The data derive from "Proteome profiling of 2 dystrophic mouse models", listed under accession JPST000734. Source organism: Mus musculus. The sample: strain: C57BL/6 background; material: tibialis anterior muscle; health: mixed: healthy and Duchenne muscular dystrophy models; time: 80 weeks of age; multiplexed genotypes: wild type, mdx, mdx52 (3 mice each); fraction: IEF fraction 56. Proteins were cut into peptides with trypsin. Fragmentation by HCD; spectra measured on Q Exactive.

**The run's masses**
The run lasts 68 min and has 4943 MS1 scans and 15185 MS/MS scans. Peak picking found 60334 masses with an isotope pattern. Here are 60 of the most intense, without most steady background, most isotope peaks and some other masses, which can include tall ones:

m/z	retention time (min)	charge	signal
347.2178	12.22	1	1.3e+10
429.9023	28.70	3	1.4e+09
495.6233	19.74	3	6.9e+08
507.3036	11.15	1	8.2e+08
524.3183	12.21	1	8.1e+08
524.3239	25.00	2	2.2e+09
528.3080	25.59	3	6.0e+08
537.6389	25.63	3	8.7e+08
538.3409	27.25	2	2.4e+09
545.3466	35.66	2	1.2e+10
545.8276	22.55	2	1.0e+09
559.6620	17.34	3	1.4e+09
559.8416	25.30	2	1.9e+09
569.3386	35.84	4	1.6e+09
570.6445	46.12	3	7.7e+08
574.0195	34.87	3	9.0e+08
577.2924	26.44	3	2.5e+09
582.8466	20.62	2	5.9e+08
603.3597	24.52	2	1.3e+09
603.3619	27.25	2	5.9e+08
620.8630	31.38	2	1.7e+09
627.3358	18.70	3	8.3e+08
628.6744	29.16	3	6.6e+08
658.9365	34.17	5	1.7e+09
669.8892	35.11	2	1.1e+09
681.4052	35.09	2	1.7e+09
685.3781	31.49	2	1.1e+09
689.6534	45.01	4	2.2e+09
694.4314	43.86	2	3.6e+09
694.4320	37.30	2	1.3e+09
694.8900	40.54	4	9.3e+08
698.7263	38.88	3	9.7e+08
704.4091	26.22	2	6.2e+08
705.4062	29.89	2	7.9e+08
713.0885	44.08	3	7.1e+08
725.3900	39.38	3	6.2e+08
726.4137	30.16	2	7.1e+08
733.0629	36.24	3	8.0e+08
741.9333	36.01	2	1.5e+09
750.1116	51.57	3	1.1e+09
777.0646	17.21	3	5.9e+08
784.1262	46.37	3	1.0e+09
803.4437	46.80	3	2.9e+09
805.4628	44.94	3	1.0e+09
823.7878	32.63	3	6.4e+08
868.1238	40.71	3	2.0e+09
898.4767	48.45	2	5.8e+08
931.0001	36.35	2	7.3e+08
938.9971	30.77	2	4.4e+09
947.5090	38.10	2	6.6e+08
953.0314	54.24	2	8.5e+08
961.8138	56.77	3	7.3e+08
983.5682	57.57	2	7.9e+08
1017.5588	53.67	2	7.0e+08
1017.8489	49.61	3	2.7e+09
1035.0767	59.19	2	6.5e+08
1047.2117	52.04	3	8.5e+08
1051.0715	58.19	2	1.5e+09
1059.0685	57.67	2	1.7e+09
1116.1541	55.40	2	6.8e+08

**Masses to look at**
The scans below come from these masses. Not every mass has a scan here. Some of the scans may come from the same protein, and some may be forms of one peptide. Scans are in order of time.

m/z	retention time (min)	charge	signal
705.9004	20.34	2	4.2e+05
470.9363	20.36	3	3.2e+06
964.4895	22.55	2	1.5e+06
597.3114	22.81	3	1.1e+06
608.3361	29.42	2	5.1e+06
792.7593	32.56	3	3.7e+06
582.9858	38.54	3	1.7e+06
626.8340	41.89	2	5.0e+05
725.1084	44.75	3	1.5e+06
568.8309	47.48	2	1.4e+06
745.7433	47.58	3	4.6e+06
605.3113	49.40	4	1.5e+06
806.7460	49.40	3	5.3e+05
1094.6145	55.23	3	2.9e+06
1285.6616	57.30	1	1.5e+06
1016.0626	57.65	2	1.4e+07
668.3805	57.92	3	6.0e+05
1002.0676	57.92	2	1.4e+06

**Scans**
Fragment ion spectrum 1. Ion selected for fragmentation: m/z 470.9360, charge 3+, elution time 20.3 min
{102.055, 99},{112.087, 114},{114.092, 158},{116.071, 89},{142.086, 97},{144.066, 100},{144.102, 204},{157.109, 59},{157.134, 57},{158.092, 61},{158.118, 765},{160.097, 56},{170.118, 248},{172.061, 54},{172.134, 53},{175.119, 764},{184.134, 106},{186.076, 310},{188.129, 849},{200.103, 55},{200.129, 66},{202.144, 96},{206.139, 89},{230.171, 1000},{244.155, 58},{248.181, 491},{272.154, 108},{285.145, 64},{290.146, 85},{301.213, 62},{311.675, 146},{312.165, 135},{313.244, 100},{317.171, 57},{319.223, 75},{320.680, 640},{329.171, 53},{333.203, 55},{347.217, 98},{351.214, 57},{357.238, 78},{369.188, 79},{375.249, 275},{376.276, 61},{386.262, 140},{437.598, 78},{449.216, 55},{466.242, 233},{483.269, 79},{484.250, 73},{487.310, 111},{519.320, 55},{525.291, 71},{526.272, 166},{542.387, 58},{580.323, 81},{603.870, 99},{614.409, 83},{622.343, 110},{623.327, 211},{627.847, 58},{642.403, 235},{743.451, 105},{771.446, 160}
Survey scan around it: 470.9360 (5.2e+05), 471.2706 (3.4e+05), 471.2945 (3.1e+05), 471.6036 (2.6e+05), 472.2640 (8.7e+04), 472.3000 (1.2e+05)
Fragment matches: imm E 102.055, imm R-NH3 112.087, y1-H2O 157.109, y1-NH3 158.092, y1 175.119, tag ion 230.171, y4²⁺ 272.154, y2 290.146, y5-H2O²⁺ 311.675, y5-NH3²⁺ 312.165, y5²⁺ 320.680, int PPR 351.214, int PRD 369.188, int PPRD 466.242, y4-H2O 525.291, y4-NH3 526.272, a3 614.409, y5-H2O 622.343, y5-NH3 623.327, b3 642.403, a4 743.451, b4 771.446
Top candidate: (tmt)-ALK(succ)EPPRDR (fairly confident, 90%)

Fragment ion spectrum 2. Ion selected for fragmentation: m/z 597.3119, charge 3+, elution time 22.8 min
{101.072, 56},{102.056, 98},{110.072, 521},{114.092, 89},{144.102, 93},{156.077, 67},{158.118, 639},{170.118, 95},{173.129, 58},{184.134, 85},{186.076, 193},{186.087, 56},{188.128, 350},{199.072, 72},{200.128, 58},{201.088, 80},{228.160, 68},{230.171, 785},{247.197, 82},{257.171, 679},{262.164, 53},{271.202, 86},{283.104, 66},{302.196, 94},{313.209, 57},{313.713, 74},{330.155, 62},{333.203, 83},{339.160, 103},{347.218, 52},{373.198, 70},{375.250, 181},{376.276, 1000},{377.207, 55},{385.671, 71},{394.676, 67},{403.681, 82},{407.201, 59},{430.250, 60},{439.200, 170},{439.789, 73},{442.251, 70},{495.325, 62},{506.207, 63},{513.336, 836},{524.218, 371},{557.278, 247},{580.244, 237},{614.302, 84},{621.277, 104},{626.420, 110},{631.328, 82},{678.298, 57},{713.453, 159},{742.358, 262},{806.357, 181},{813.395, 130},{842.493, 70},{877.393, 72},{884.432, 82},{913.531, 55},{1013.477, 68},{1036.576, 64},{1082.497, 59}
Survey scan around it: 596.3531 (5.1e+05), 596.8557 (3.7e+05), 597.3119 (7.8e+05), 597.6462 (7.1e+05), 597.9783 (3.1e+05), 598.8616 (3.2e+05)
Fragment matches: imm Q 101.072, imm E 102.056, imm H 110.072, tag ion 230.171, y2²⁺ 257.171, y3²⁺ 313.713, y1 376.276, b1 377.207, b2-CH4SO 442.251, y2-H2O 495.325, y2 513.336, b3-CH4SO 557.278, b4-CH4SO 614.302, b3 621.277, y3 626.420, b4 678.298, y4 713.453, b5-CH4SO 742.358, b5 806.357, b6-CH4SO 813.395, y5 842.493, b6 877.393, b7-CH4SO 884.432, y6 913.531, b8-CH4SO 1013.477
Top candidate: (tmt)-M(ox)EDGQAAESLHK(tmt) (confident, 99%)

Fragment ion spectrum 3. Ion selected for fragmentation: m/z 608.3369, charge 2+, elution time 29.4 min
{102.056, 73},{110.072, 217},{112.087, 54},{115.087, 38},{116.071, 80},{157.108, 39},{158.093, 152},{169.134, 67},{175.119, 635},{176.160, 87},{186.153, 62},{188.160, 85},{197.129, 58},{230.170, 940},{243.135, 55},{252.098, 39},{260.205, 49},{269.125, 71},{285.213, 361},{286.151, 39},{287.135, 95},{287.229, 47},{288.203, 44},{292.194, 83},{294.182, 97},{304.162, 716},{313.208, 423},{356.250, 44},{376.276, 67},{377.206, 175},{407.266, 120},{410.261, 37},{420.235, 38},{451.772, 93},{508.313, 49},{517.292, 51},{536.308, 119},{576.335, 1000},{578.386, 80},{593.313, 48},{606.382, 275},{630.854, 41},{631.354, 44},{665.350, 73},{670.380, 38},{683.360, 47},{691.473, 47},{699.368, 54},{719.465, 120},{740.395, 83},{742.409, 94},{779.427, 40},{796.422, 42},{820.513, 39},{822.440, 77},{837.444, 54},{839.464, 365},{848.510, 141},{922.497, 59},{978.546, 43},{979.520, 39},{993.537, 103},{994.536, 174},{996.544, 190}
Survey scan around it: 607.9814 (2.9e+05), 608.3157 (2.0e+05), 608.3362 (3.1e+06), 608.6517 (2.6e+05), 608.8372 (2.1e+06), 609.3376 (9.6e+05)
Fragment matches: imm E 102.056, imm R-NH3 112.087, y1-H2O 157.108, y1-NH3 158.093, y1 175.119, tag ion 230.170, y2-H2O 286.151, y2-NH3 287.135, int PPV 294.182, y2 304.162, b1 377.206, int PPVL 407.266, b2-CH4SO 410.261, y7²⁺ 420.235, int PPVLE 536.308, precursor-CH4SO²⁺ 576.335, b4-CH4SO 606.382, int PPVLEE 665.350, b4 670.380, b5-CH4SO 719.465, y6 742.409, y7-NH3 822.440, y7 839.464, b6-CH4SO 848.510
Top candidate: (tmt)-M(ox)PPVLEER (confident, 99%)

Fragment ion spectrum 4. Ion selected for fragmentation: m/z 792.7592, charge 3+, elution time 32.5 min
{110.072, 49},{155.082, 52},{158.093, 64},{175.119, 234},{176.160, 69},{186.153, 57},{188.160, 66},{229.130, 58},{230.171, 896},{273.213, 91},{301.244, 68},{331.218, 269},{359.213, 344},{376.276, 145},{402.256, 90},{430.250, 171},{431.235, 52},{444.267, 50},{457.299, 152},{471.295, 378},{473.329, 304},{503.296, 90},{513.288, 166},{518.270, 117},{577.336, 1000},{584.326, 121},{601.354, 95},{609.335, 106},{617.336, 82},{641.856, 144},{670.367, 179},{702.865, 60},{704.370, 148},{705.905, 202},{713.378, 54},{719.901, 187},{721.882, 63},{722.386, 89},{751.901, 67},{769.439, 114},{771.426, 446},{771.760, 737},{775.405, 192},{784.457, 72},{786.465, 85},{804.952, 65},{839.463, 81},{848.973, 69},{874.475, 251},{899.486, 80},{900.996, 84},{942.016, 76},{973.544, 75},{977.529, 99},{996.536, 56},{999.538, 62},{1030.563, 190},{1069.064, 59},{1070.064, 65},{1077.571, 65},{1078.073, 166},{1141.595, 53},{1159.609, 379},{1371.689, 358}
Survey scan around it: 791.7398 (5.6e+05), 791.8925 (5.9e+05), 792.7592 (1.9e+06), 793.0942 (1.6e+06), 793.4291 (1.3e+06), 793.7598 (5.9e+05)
Fragment matches: y1-NH3 158.093, y1 175.119, y2-NH3 229.130, tag ion 230.171, a1 331.218, b1 359.213, a2 402.256, b2 430.250, y5 431.235, b5²⁺ 503.296, b3-CH4SO 513.288, y6 518.270, b4-CH4SO 584.326, b7²⁺ 609.335, y7 617.336, y8 704.370, b10²⁺ 751.901, precursor-CH4SO³⁺ 771.426, precursor-CH4SO³⁺+i 771.760, y9 775.405, y10 874.475, y11 973.544, y12 1030.563, y13-H2O 1141.595, y13 1159.609, y15 1371.689
Top candidate: (tmt)-EAM(ox)AK(tmt)PDEGVVASVSGGAAR (confident, 99%)

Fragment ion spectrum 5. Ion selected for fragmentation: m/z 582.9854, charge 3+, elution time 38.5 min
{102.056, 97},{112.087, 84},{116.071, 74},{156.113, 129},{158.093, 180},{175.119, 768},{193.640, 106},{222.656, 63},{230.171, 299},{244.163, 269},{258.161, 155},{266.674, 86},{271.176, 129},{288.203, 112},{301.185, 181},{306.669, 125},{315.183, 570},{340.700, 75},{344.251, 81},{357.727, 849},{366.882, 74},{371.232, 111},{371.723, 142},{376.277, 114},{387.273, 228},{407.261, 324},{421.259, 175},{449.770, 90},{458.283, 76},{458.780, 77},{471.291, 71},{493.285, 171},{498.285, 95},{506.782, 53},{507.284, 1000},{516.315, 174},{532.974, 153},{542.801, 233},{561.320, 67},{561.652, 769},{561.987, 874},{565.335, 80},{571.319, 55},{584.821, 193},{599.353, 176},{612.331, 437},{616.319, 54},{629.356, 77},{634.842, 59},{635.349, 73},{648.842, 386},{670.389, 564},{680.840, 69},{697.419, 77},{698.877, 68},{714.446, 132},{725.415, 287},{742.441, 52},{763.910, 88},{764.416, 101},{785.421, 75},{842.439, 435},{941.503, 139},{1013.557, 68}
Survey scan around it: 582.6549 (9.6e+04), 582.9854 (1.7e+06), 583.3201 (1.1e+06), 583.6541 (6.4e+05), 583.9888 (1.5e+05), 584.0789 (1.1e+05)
Fragment matches: imm E 102.056, imm R-NH3 112.087, y1-NH3 158.093, y1 175.119, b1²⁺ 193.640, tag ion 230.171, b2²⁺ 258.161, y2-NH3 271.176, y2 288.203, b3-NH3²⁺ 306.669, b3²⁺ 315.183, b4²⁺ 371.723, y3 387.273, b5²⁺ 421.259, b6²⁺ 449.770, b2-NH3 498.285, b7²⁺ 507.284, y4 516.315, b8²⁺ 542.801, precursor-CH4SO³⁺ 561.652, precursor-CH4SO³⁺+i 561.987, y5-CH4SO 599.353, b3-NH3 612.331, b9²⁺ 616.319, b3 629.356, y6-CH4SO 670.389, b10²⁺ 680.840, a4 714.446, b4-NH3 725.415, b4 742.441, y7-CH4SO 785.421, y8-CH4SO 842.439, y9-CH4SO 941.503, b7 1013.557
Top candidate: (tmt)-RENIVGDAM(ox)EVLR (confident, 99%)

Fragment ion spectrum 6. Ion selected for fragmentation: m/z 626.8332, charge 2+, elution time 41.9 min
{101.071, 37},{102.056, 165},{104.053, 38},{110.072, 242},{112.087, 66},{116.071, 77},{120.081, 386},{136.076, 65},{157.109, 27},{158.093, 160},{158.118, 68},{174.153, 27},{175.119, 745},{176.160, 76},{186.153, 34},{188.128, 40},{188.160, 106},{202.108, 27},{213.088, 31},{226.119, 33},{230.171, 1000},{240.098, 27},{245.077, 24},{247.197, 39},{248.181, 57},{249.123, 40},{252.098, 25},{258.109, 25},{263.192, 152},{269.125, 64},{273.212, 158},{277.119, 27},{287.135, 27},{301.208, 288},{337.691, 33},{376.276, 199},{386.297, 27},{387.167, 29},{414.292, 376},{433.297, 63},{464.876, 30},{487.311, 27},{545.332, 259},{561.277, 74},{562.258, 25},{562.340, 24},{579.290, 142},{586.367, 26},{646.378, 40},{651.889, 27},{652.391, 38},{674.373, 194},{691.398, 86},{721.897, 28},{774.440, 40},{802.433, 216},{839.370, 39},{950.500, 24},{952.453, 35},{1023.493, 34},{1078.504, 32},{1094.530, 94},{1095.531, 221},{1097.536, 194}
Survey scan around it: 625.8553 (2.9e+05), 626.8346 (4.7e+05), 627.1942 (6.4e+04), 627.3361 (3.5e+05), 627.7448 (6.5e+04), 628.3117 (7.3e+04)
Fragment matches: imm Q 101.071, imm E 102.056, imm M 104.053, imm R-NH3 112.087, imm F 120.081, y1-H2O 157.109, y1-NH3 158.093, y1 175.119, tag ion 230.171, int EQ-H2O 240.098, int FE-CO 249.123, int EQ 258.109, a1 273.212, int FE 277.119, y2-NH3 287.135, b1 301.208, a2 386.297, b2 414.292, b3 545.332, y4-H2O 561.277, y4-NH3 562.258, y4 579.290, a4 646.378, b4 674.373, a5 774.440, b5 802.433, y6 839.370, y7 952.453
Top candidate: (tmt)-ALMEQFER (confident, 99%)

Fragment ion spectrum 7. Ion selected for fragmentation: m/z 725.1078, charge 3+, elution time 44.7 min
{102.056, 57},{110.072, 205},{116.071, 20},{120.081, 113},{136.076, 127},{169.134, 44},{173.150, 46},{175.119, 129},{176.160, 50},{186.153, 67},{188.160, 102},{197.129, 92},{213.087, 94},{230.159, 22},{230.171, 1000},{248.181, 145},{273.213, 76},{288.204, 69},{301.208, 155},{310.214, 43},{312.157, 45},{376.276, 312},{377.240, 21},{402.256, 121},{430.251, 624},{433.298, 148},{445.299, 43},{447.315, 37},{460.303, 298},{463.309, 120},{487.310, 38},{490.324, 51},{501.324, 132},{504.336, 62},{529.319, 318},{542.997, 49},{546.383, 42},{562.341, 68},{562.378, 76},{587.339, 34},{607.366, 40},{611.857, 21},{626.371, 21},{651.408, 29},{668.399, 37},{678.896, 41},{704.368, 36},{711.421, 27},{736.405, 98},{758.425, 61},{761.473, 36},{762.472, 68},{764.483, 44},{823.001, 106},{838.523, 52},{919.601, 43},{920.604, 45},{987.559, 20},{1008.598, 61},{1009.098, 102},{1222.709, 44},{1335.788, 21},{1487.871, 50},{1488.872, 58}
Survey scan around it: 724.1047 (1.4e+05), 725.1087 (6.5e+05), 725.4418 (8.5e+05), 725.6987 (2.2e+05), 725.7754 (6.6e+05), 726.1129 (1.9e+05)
Fragment matches: imm E 102.056, int VP-CO 169.134, int VP 197.129, tag ion 230.171, a1 273.213, b1 301.208, int PVL 310.214, y1 376.276, a2 402.256, b2 430.251, y2 433.298, y4²⁺ 460.303, int K(tmt)E 487.310, a3 501.324, b3 529.319, y3 562.341, y7²⁺ 611.857, b4 626.371, y8²⁺ 668.399, y11²⁺ 823.001, b6 838.523, y4 919.601, y4+i 920.604, y7 1222.709, y8 1335.788
Top candidate: (tmt)-AEVPVLLTSDK(tmt)EGK(tmt) (confident, 99%)

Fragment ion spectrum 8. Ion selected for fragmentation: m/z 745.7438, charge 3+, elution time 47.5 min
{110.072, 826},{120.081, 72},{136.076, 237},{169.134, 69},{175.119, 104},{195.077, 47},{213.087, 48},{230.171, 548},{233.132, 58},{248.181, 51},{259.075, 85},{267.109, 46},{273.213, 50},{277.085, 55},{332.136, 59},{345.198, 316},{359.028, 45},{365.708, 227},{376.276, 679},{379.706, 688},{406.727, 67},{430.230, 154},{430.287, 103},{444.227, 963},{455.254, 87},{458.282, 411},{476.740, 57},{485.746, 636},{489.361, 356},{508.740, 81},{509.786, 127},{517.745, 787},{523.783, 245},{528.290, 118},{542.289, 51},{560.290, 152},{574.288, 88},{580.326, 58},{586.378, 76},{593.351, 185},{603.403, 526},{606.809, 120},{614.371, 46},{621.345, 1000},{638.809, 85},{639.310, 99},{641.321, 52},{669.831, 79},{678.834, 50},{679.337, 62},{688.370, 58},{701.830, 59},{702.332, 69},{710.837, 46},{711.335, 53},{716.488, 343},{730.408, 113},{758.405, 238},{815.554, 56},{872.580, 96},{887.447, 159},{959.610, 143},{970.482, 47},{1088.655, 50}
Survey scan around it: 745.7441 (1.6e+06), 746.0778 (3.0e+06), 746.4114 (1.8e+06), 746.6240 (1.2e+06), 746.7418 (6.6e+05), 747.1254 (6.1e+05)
Fragment matches: imm H 110.072, imm Y 136.076, tag ion 230.171, int EM(ox)-H2O 259.075, int HE 267.109, int EM(ox) 277.085, b1 345.198, y1 376.276, b4²⁺ 379.706, a2 430.287, b5²⁺ 444.227, b2 458.282, y2 489.361, b6-H2O²⁺ 508.740, b6²⁺ 517.745, b7²⁺ 574.288, y3-NH3 586.378, a3 593.351, y3 603.403, b3 621.345, b8²⁺ 638.809, b8²⁺+i 639.310, b10-H2O²⁺ 701.830, b10-H2O²⁺+i 702.332, b10²⁺ 710.837, b10²⁺+i 711.335, y4 716.488, y11-H2O²⁺ 730.408, b4 758.405, y5 815.554, y6 872.580, b5 887.447, y7 959.610, b6-CH4SO 970.482, y8 1088.655
Top candidate: (tmt)-DLYHEM(ox)IESGVINLK(tmt) (confident, 99%)

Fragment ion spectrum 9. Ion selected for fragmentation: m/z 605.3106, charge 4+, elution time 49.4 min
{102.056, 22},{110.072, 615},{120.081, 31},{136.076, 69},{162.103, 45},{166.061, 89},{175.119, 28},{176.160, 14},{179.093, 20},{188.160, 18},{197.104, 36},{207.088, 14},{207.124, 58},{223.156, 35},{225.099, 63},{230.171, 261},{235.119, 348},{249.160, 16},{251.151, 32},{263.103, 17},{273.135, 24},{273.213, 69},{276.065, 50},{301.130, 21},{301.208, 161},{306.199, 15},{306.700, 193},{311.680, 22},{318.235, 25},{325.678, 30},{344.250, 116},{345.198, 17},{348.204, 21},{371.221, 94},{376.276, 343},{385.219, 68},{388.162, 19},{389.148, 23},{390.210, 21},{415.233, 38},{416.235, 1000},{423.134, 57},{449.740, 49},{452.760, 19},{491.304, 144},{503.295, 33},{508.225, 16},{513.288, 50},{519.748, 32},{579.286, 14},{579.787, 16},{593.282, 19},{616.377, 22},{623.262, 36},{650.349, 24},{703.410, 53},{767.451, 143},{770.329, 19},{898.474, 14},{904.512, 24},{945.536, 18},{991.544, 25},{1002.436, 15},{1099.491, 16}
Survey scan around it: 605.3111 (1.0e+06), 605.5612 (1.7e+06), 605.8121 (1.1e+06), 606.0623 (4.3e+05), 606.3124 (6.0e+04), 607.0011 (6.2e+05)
Fragment matches: imm E 102.056, imm H 110.072, imm F 120.081, imm Y 136.076, int SH-CO 197.104, int SH-H2O 207.088, int PH-CO 207.124, int HL-CO 223.156, int SH 225.099, tag ion 230.171, int PH 235.119, int HL 251.151, int DF 263.103, int HY-CO 273.135, a1 273.213, int C(cam)D 276.065, int HY 301.130, b1 301.208, b4²⁺ 325.678, int PHL 348.204, y1 376.276, int SHY 388.162, int LC(cam)D 389.148, b2 416.235, int C(cam)DF 423.134, y5²⁺ 452.760, y2 491.304, b3 513.288, b7²⁺ 519.748, b8²⁺ 593.282, int PHLC(cam)D 623.262, b4 650.349, y4 767.451, int PHLC(cam)DF 770.329, y5 904.512, y6 991.544
Top candidate: (tmt)-ADPHLC(cam)DFLESHYLDK(tmt) (confident, 99%)

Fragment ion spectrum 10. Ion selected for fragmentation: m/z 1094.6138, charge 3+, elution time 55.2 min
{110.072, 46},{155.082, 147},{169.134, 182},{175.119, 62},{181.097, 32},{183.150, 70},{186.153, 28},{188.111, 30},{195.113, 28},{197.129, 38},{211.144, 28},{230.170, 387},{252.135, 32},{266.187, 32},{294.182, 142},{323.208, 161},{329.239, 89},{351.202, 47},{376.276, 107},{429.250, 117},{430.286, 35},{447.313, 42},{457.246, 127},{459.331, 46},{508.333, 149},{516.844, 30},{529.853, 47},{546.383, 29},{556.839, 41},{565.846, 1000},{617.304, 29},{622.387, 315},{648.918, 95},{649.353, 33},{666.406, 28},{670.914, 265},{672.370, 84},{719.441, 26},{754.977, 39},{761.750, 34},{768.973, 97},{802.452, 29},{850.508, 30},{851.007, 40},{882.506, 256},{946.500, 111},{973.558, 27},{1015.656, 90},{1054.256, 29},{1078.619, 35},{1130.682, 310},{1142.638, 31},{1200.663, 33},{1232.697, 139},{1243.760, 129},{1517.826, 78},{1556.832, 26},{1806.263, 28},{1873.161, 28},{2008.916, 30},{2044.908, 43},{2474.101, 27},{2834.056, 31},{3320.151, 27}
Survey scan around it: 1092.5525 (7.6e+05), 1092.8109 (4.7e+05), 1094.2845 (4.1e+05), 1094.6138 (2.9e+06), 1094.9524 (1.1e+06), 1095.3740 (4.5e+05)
Fragment matches: int PG 155.082, int PV-CO 169.134, y1 175.119, int IP-CO 183.150, int PP 195.113, int PV 197.129, int IP 211.144, tag ion 230.170, int PGP 252.135, int PPV 294.182, b1 329.239, int PGPV 351.202, b2 430.286, int PPVY 457.246, b5²⁺ 508.333, b6-H2O²⁺ 556.839, b6²⁺ 565.846, y5-H2O 617.304, b7²⁺ 622.387, b8²⁺ 670.914, y6-CH4SO 672.370, b9²⁺ 719.441, b10²⁺ 768.973, b11²⁺ 850.508, b11²⁺+i 851.007, y8-CH4SO 882.506, y8 946.500, b5 1015.656, y10-CH4SO 1078.619, b6 1130.682, y10 1142.638, y12-CH4SO 1232.697, b7 1243.760, y15-CH4SO 1517.826
Top candidate: (tmt)-VTLK(tmt)DDIPPVYPTSPGPVPITLAM(ox)ER via the M+1 peak (fairly confident, 85%) or (tmt)-VTLK(tmt)DDIPPVYPTSPGPVP(ox)ITLAMER via the M+1 peak (doubtful, 5%)
These differ only in where the modification sits.

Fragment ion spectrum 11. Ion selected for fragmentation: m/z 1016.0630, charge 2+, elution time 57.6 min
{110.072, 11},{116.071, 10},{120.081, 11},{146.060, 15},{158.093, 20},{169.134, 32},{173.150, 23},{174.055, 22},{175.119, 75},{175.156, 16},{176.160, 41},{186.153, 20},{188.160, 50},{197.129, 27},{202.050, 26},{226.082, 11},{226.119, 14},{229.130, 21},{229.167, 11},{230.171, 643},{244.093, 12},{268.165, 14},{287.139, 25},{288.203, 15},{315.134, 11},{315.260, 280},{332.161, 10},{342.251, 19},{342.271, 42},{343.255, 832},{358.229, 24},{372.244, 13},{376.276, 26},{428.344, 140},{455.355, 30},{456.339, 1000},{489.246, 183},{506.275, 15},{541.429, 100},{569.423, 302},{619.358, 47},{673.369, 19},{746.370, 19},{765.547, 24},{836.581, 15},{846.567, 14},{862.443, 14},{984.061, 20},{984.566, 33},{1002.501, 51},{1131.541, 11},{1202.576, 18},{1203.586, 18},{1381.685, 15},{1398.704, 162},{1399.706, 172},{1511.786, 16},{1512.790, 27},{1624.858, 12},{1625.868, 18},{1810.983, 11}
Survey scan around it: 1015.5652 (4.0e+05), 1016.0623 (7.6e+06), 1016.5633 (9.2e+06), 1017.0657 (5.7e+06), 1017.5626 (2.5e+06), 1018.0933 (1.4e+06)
Fragment matches: y1-NH3 158.093, int PV-CO 169.134, y1 175.119, int PV 197.129, int NE-H2O 226.082, tag ion 230.171, int NE 244.093, int PVA 268.165, y2 288.203, a1 315.260, int IW(diox) 332.161, b1 343.255, a2 428.344, b2 456.339, y3-NH3 489.246, y3 506.275, a3 541.429, b3 569.423, y4 619.358, b5 765.547, b6 836.581, y6 862.443, precursor-CH4SO²⁺ 984.061, precursor-CH4SO²⁺+i 984.566, y8-CH4SO 1002.501, y9-CH4SO 1131.541, y10-CH4SO 1202.576, y10-CH4SO+i 1203.586, y12-CH4SO 1398.704, y12-CH4SO+i 1399.706, y13-CH4SO 1511.786, y13-CH4SO+i 1512.790
Top candidate: (tmt)-LLIPVAEGM(ox)NEIW(diox)LR (fairly confident, 90%)

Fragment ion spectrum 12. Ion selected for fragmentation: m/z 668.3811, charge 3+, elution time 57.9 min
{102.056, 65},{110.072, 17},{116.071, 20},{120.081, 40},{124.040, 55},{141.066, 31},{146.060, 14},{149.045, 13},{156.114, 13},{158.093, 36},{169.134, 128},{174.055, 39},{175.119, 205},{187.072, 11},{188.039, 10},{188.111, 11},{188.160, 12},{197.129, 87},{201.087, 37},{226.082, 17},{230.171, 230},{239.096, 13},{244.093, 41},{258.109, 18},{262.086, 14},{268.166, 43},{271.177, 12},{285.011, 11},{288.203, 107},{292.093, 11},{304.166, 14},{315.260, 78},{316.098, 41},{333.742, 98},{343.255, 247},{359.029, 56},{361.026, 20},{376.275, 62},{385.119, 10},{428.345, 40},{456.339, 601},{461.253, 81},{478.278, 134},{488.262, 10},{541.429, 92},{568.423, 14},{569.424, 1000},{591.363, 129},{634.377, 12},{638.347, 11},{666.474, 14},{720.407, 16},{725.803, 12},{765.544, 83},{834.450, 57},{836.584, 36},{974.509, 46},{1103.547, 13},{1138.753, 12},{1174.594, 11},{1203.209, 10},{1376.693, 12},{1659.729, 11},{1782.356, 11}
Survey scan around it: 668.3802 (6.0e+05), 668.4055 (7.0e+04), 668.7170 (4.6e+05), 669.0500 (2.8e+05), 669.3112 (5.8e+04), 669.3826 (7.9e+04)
Relative to scan 11, the neutral mass is about 27.99 Da lighter. The peaks in common include scan 11's b1, b2, b3, b5, b6, y1 and y2. Shifted by that mass: scan 11's y3 to 478.278, y4 to 591.363, y6 to 834.450.
Fragment matches: imm E 102.056, y1-NH3 158.093, int PV-CO 169.134, y1 175.119, int EG 187.072, int PV 197.129, int AE 201.087, int NE-H2O 226.082, tag ion 230.171, int NE 244.093, int AEG 258.109, int M(ox)N 262.086, int PVA 268.166, y2-NH3 271.177, y2 288.203, int IW(kyn) 304.166, a1 315.260, b1 343.255, a2 428.345, b2 456.339, y3-NH3 461.253, y3 478.278, a3 541.429, b3 569.424, y4 591.363, b4 666.474, y5 720.407, b5 765.544, y6 834.450, b6 836.584, y8-CH4SO 974.509, y9-CH4SO 1103.547, y10-CH4SO 1174.594
Top candidate: (tmt)-LLIPVAEGM(ox)NEIW(kyn)LR (fairly confident, 90%)

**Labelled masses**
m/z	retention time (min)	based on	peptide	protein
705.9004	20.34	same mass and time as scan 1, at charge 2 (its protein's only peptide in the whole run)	(tmt)-ALK(succ)EPPRDR	Rpl12 (rests on one peptide)
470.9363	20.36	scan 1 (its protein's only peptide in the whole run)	(tmt)-ALK(succ)EPPRDR	Rpl12 (rests on one peptide)
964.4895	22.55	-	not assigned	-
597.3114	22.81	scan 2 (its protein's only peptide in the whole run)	(tmt)-M(ox)EDGQAAESLHK(tmt)	Nf1 (rests on one peptide)
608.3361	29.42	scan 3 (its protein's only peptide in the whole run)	(tmt)-M(ox)PPVLEER	Mrps22 (rests on one peptide)
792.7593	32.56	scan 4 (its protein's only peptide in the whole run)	(tmt)-EAM(ox)AK(tmt)PDEGVVASVSGGAAR	Bltp3a (rests on one peptide)
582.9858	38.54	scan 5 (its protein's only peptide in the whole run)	(tmt)-RENIVGDAM(ox)EVLR	Herc4 (rests on one peptide)
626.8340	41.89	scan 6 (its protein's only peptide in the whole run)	(tmt)-ALMEQFER	Thnsl2 (rests on one peptide)
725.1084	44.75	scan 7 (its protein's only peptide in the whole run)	(tmt)-AEVPVLLTSDK(tmt)EGK(tmt)	Map4 (rests on one peptide)
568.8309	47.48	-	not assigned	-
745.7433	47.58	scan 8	(tmt)-DLYHEM(ox)IESGVINLK(tmt)	Atp5f1b
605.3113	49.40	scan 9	(tmt)-ADPHLC(cam)DFLESHYLDK(tmt)	Ferritin (Q3UL79)
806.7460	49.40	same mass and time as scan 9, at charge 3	(tmt)-ADPHLC(cam)DFLESHYLDK(tmt)	Ferritin (Q3UL79)
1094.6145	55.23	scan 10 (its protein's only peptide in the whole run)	(tmt)-VTLK(tmt)DDIPPVYPTSPGPVPITLAM(ox)ER via the M+1 peak (site uncertain)	Bltp3a (rests on one peptide)
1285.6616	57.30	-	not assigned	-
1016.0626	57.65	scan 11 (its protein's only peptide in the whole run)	(tmt)-LLIPVAEGM(ox)NEIW(diox)LR	Fermt2 (rests on one peptide)
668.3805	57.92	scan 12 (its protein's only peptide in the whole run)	(tmt)-LLIPVAEGM(ox)NEIW(kyn)LR	Fermt2 (rests on one peptide)
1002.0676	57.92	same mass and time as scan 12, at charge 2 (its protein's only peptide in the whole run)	(tmt)-LLIPVAEGM(ox)NEIW(kyn)LR	Fermt2 (rests on one peptide)

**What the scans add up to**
- Scans 4 and 10: 2 peptides of MKIAA4127 protein (Bltp3a, Q570Z6). These scans cover residues 1146-1165 and 1396-1421 of its 1510 residues.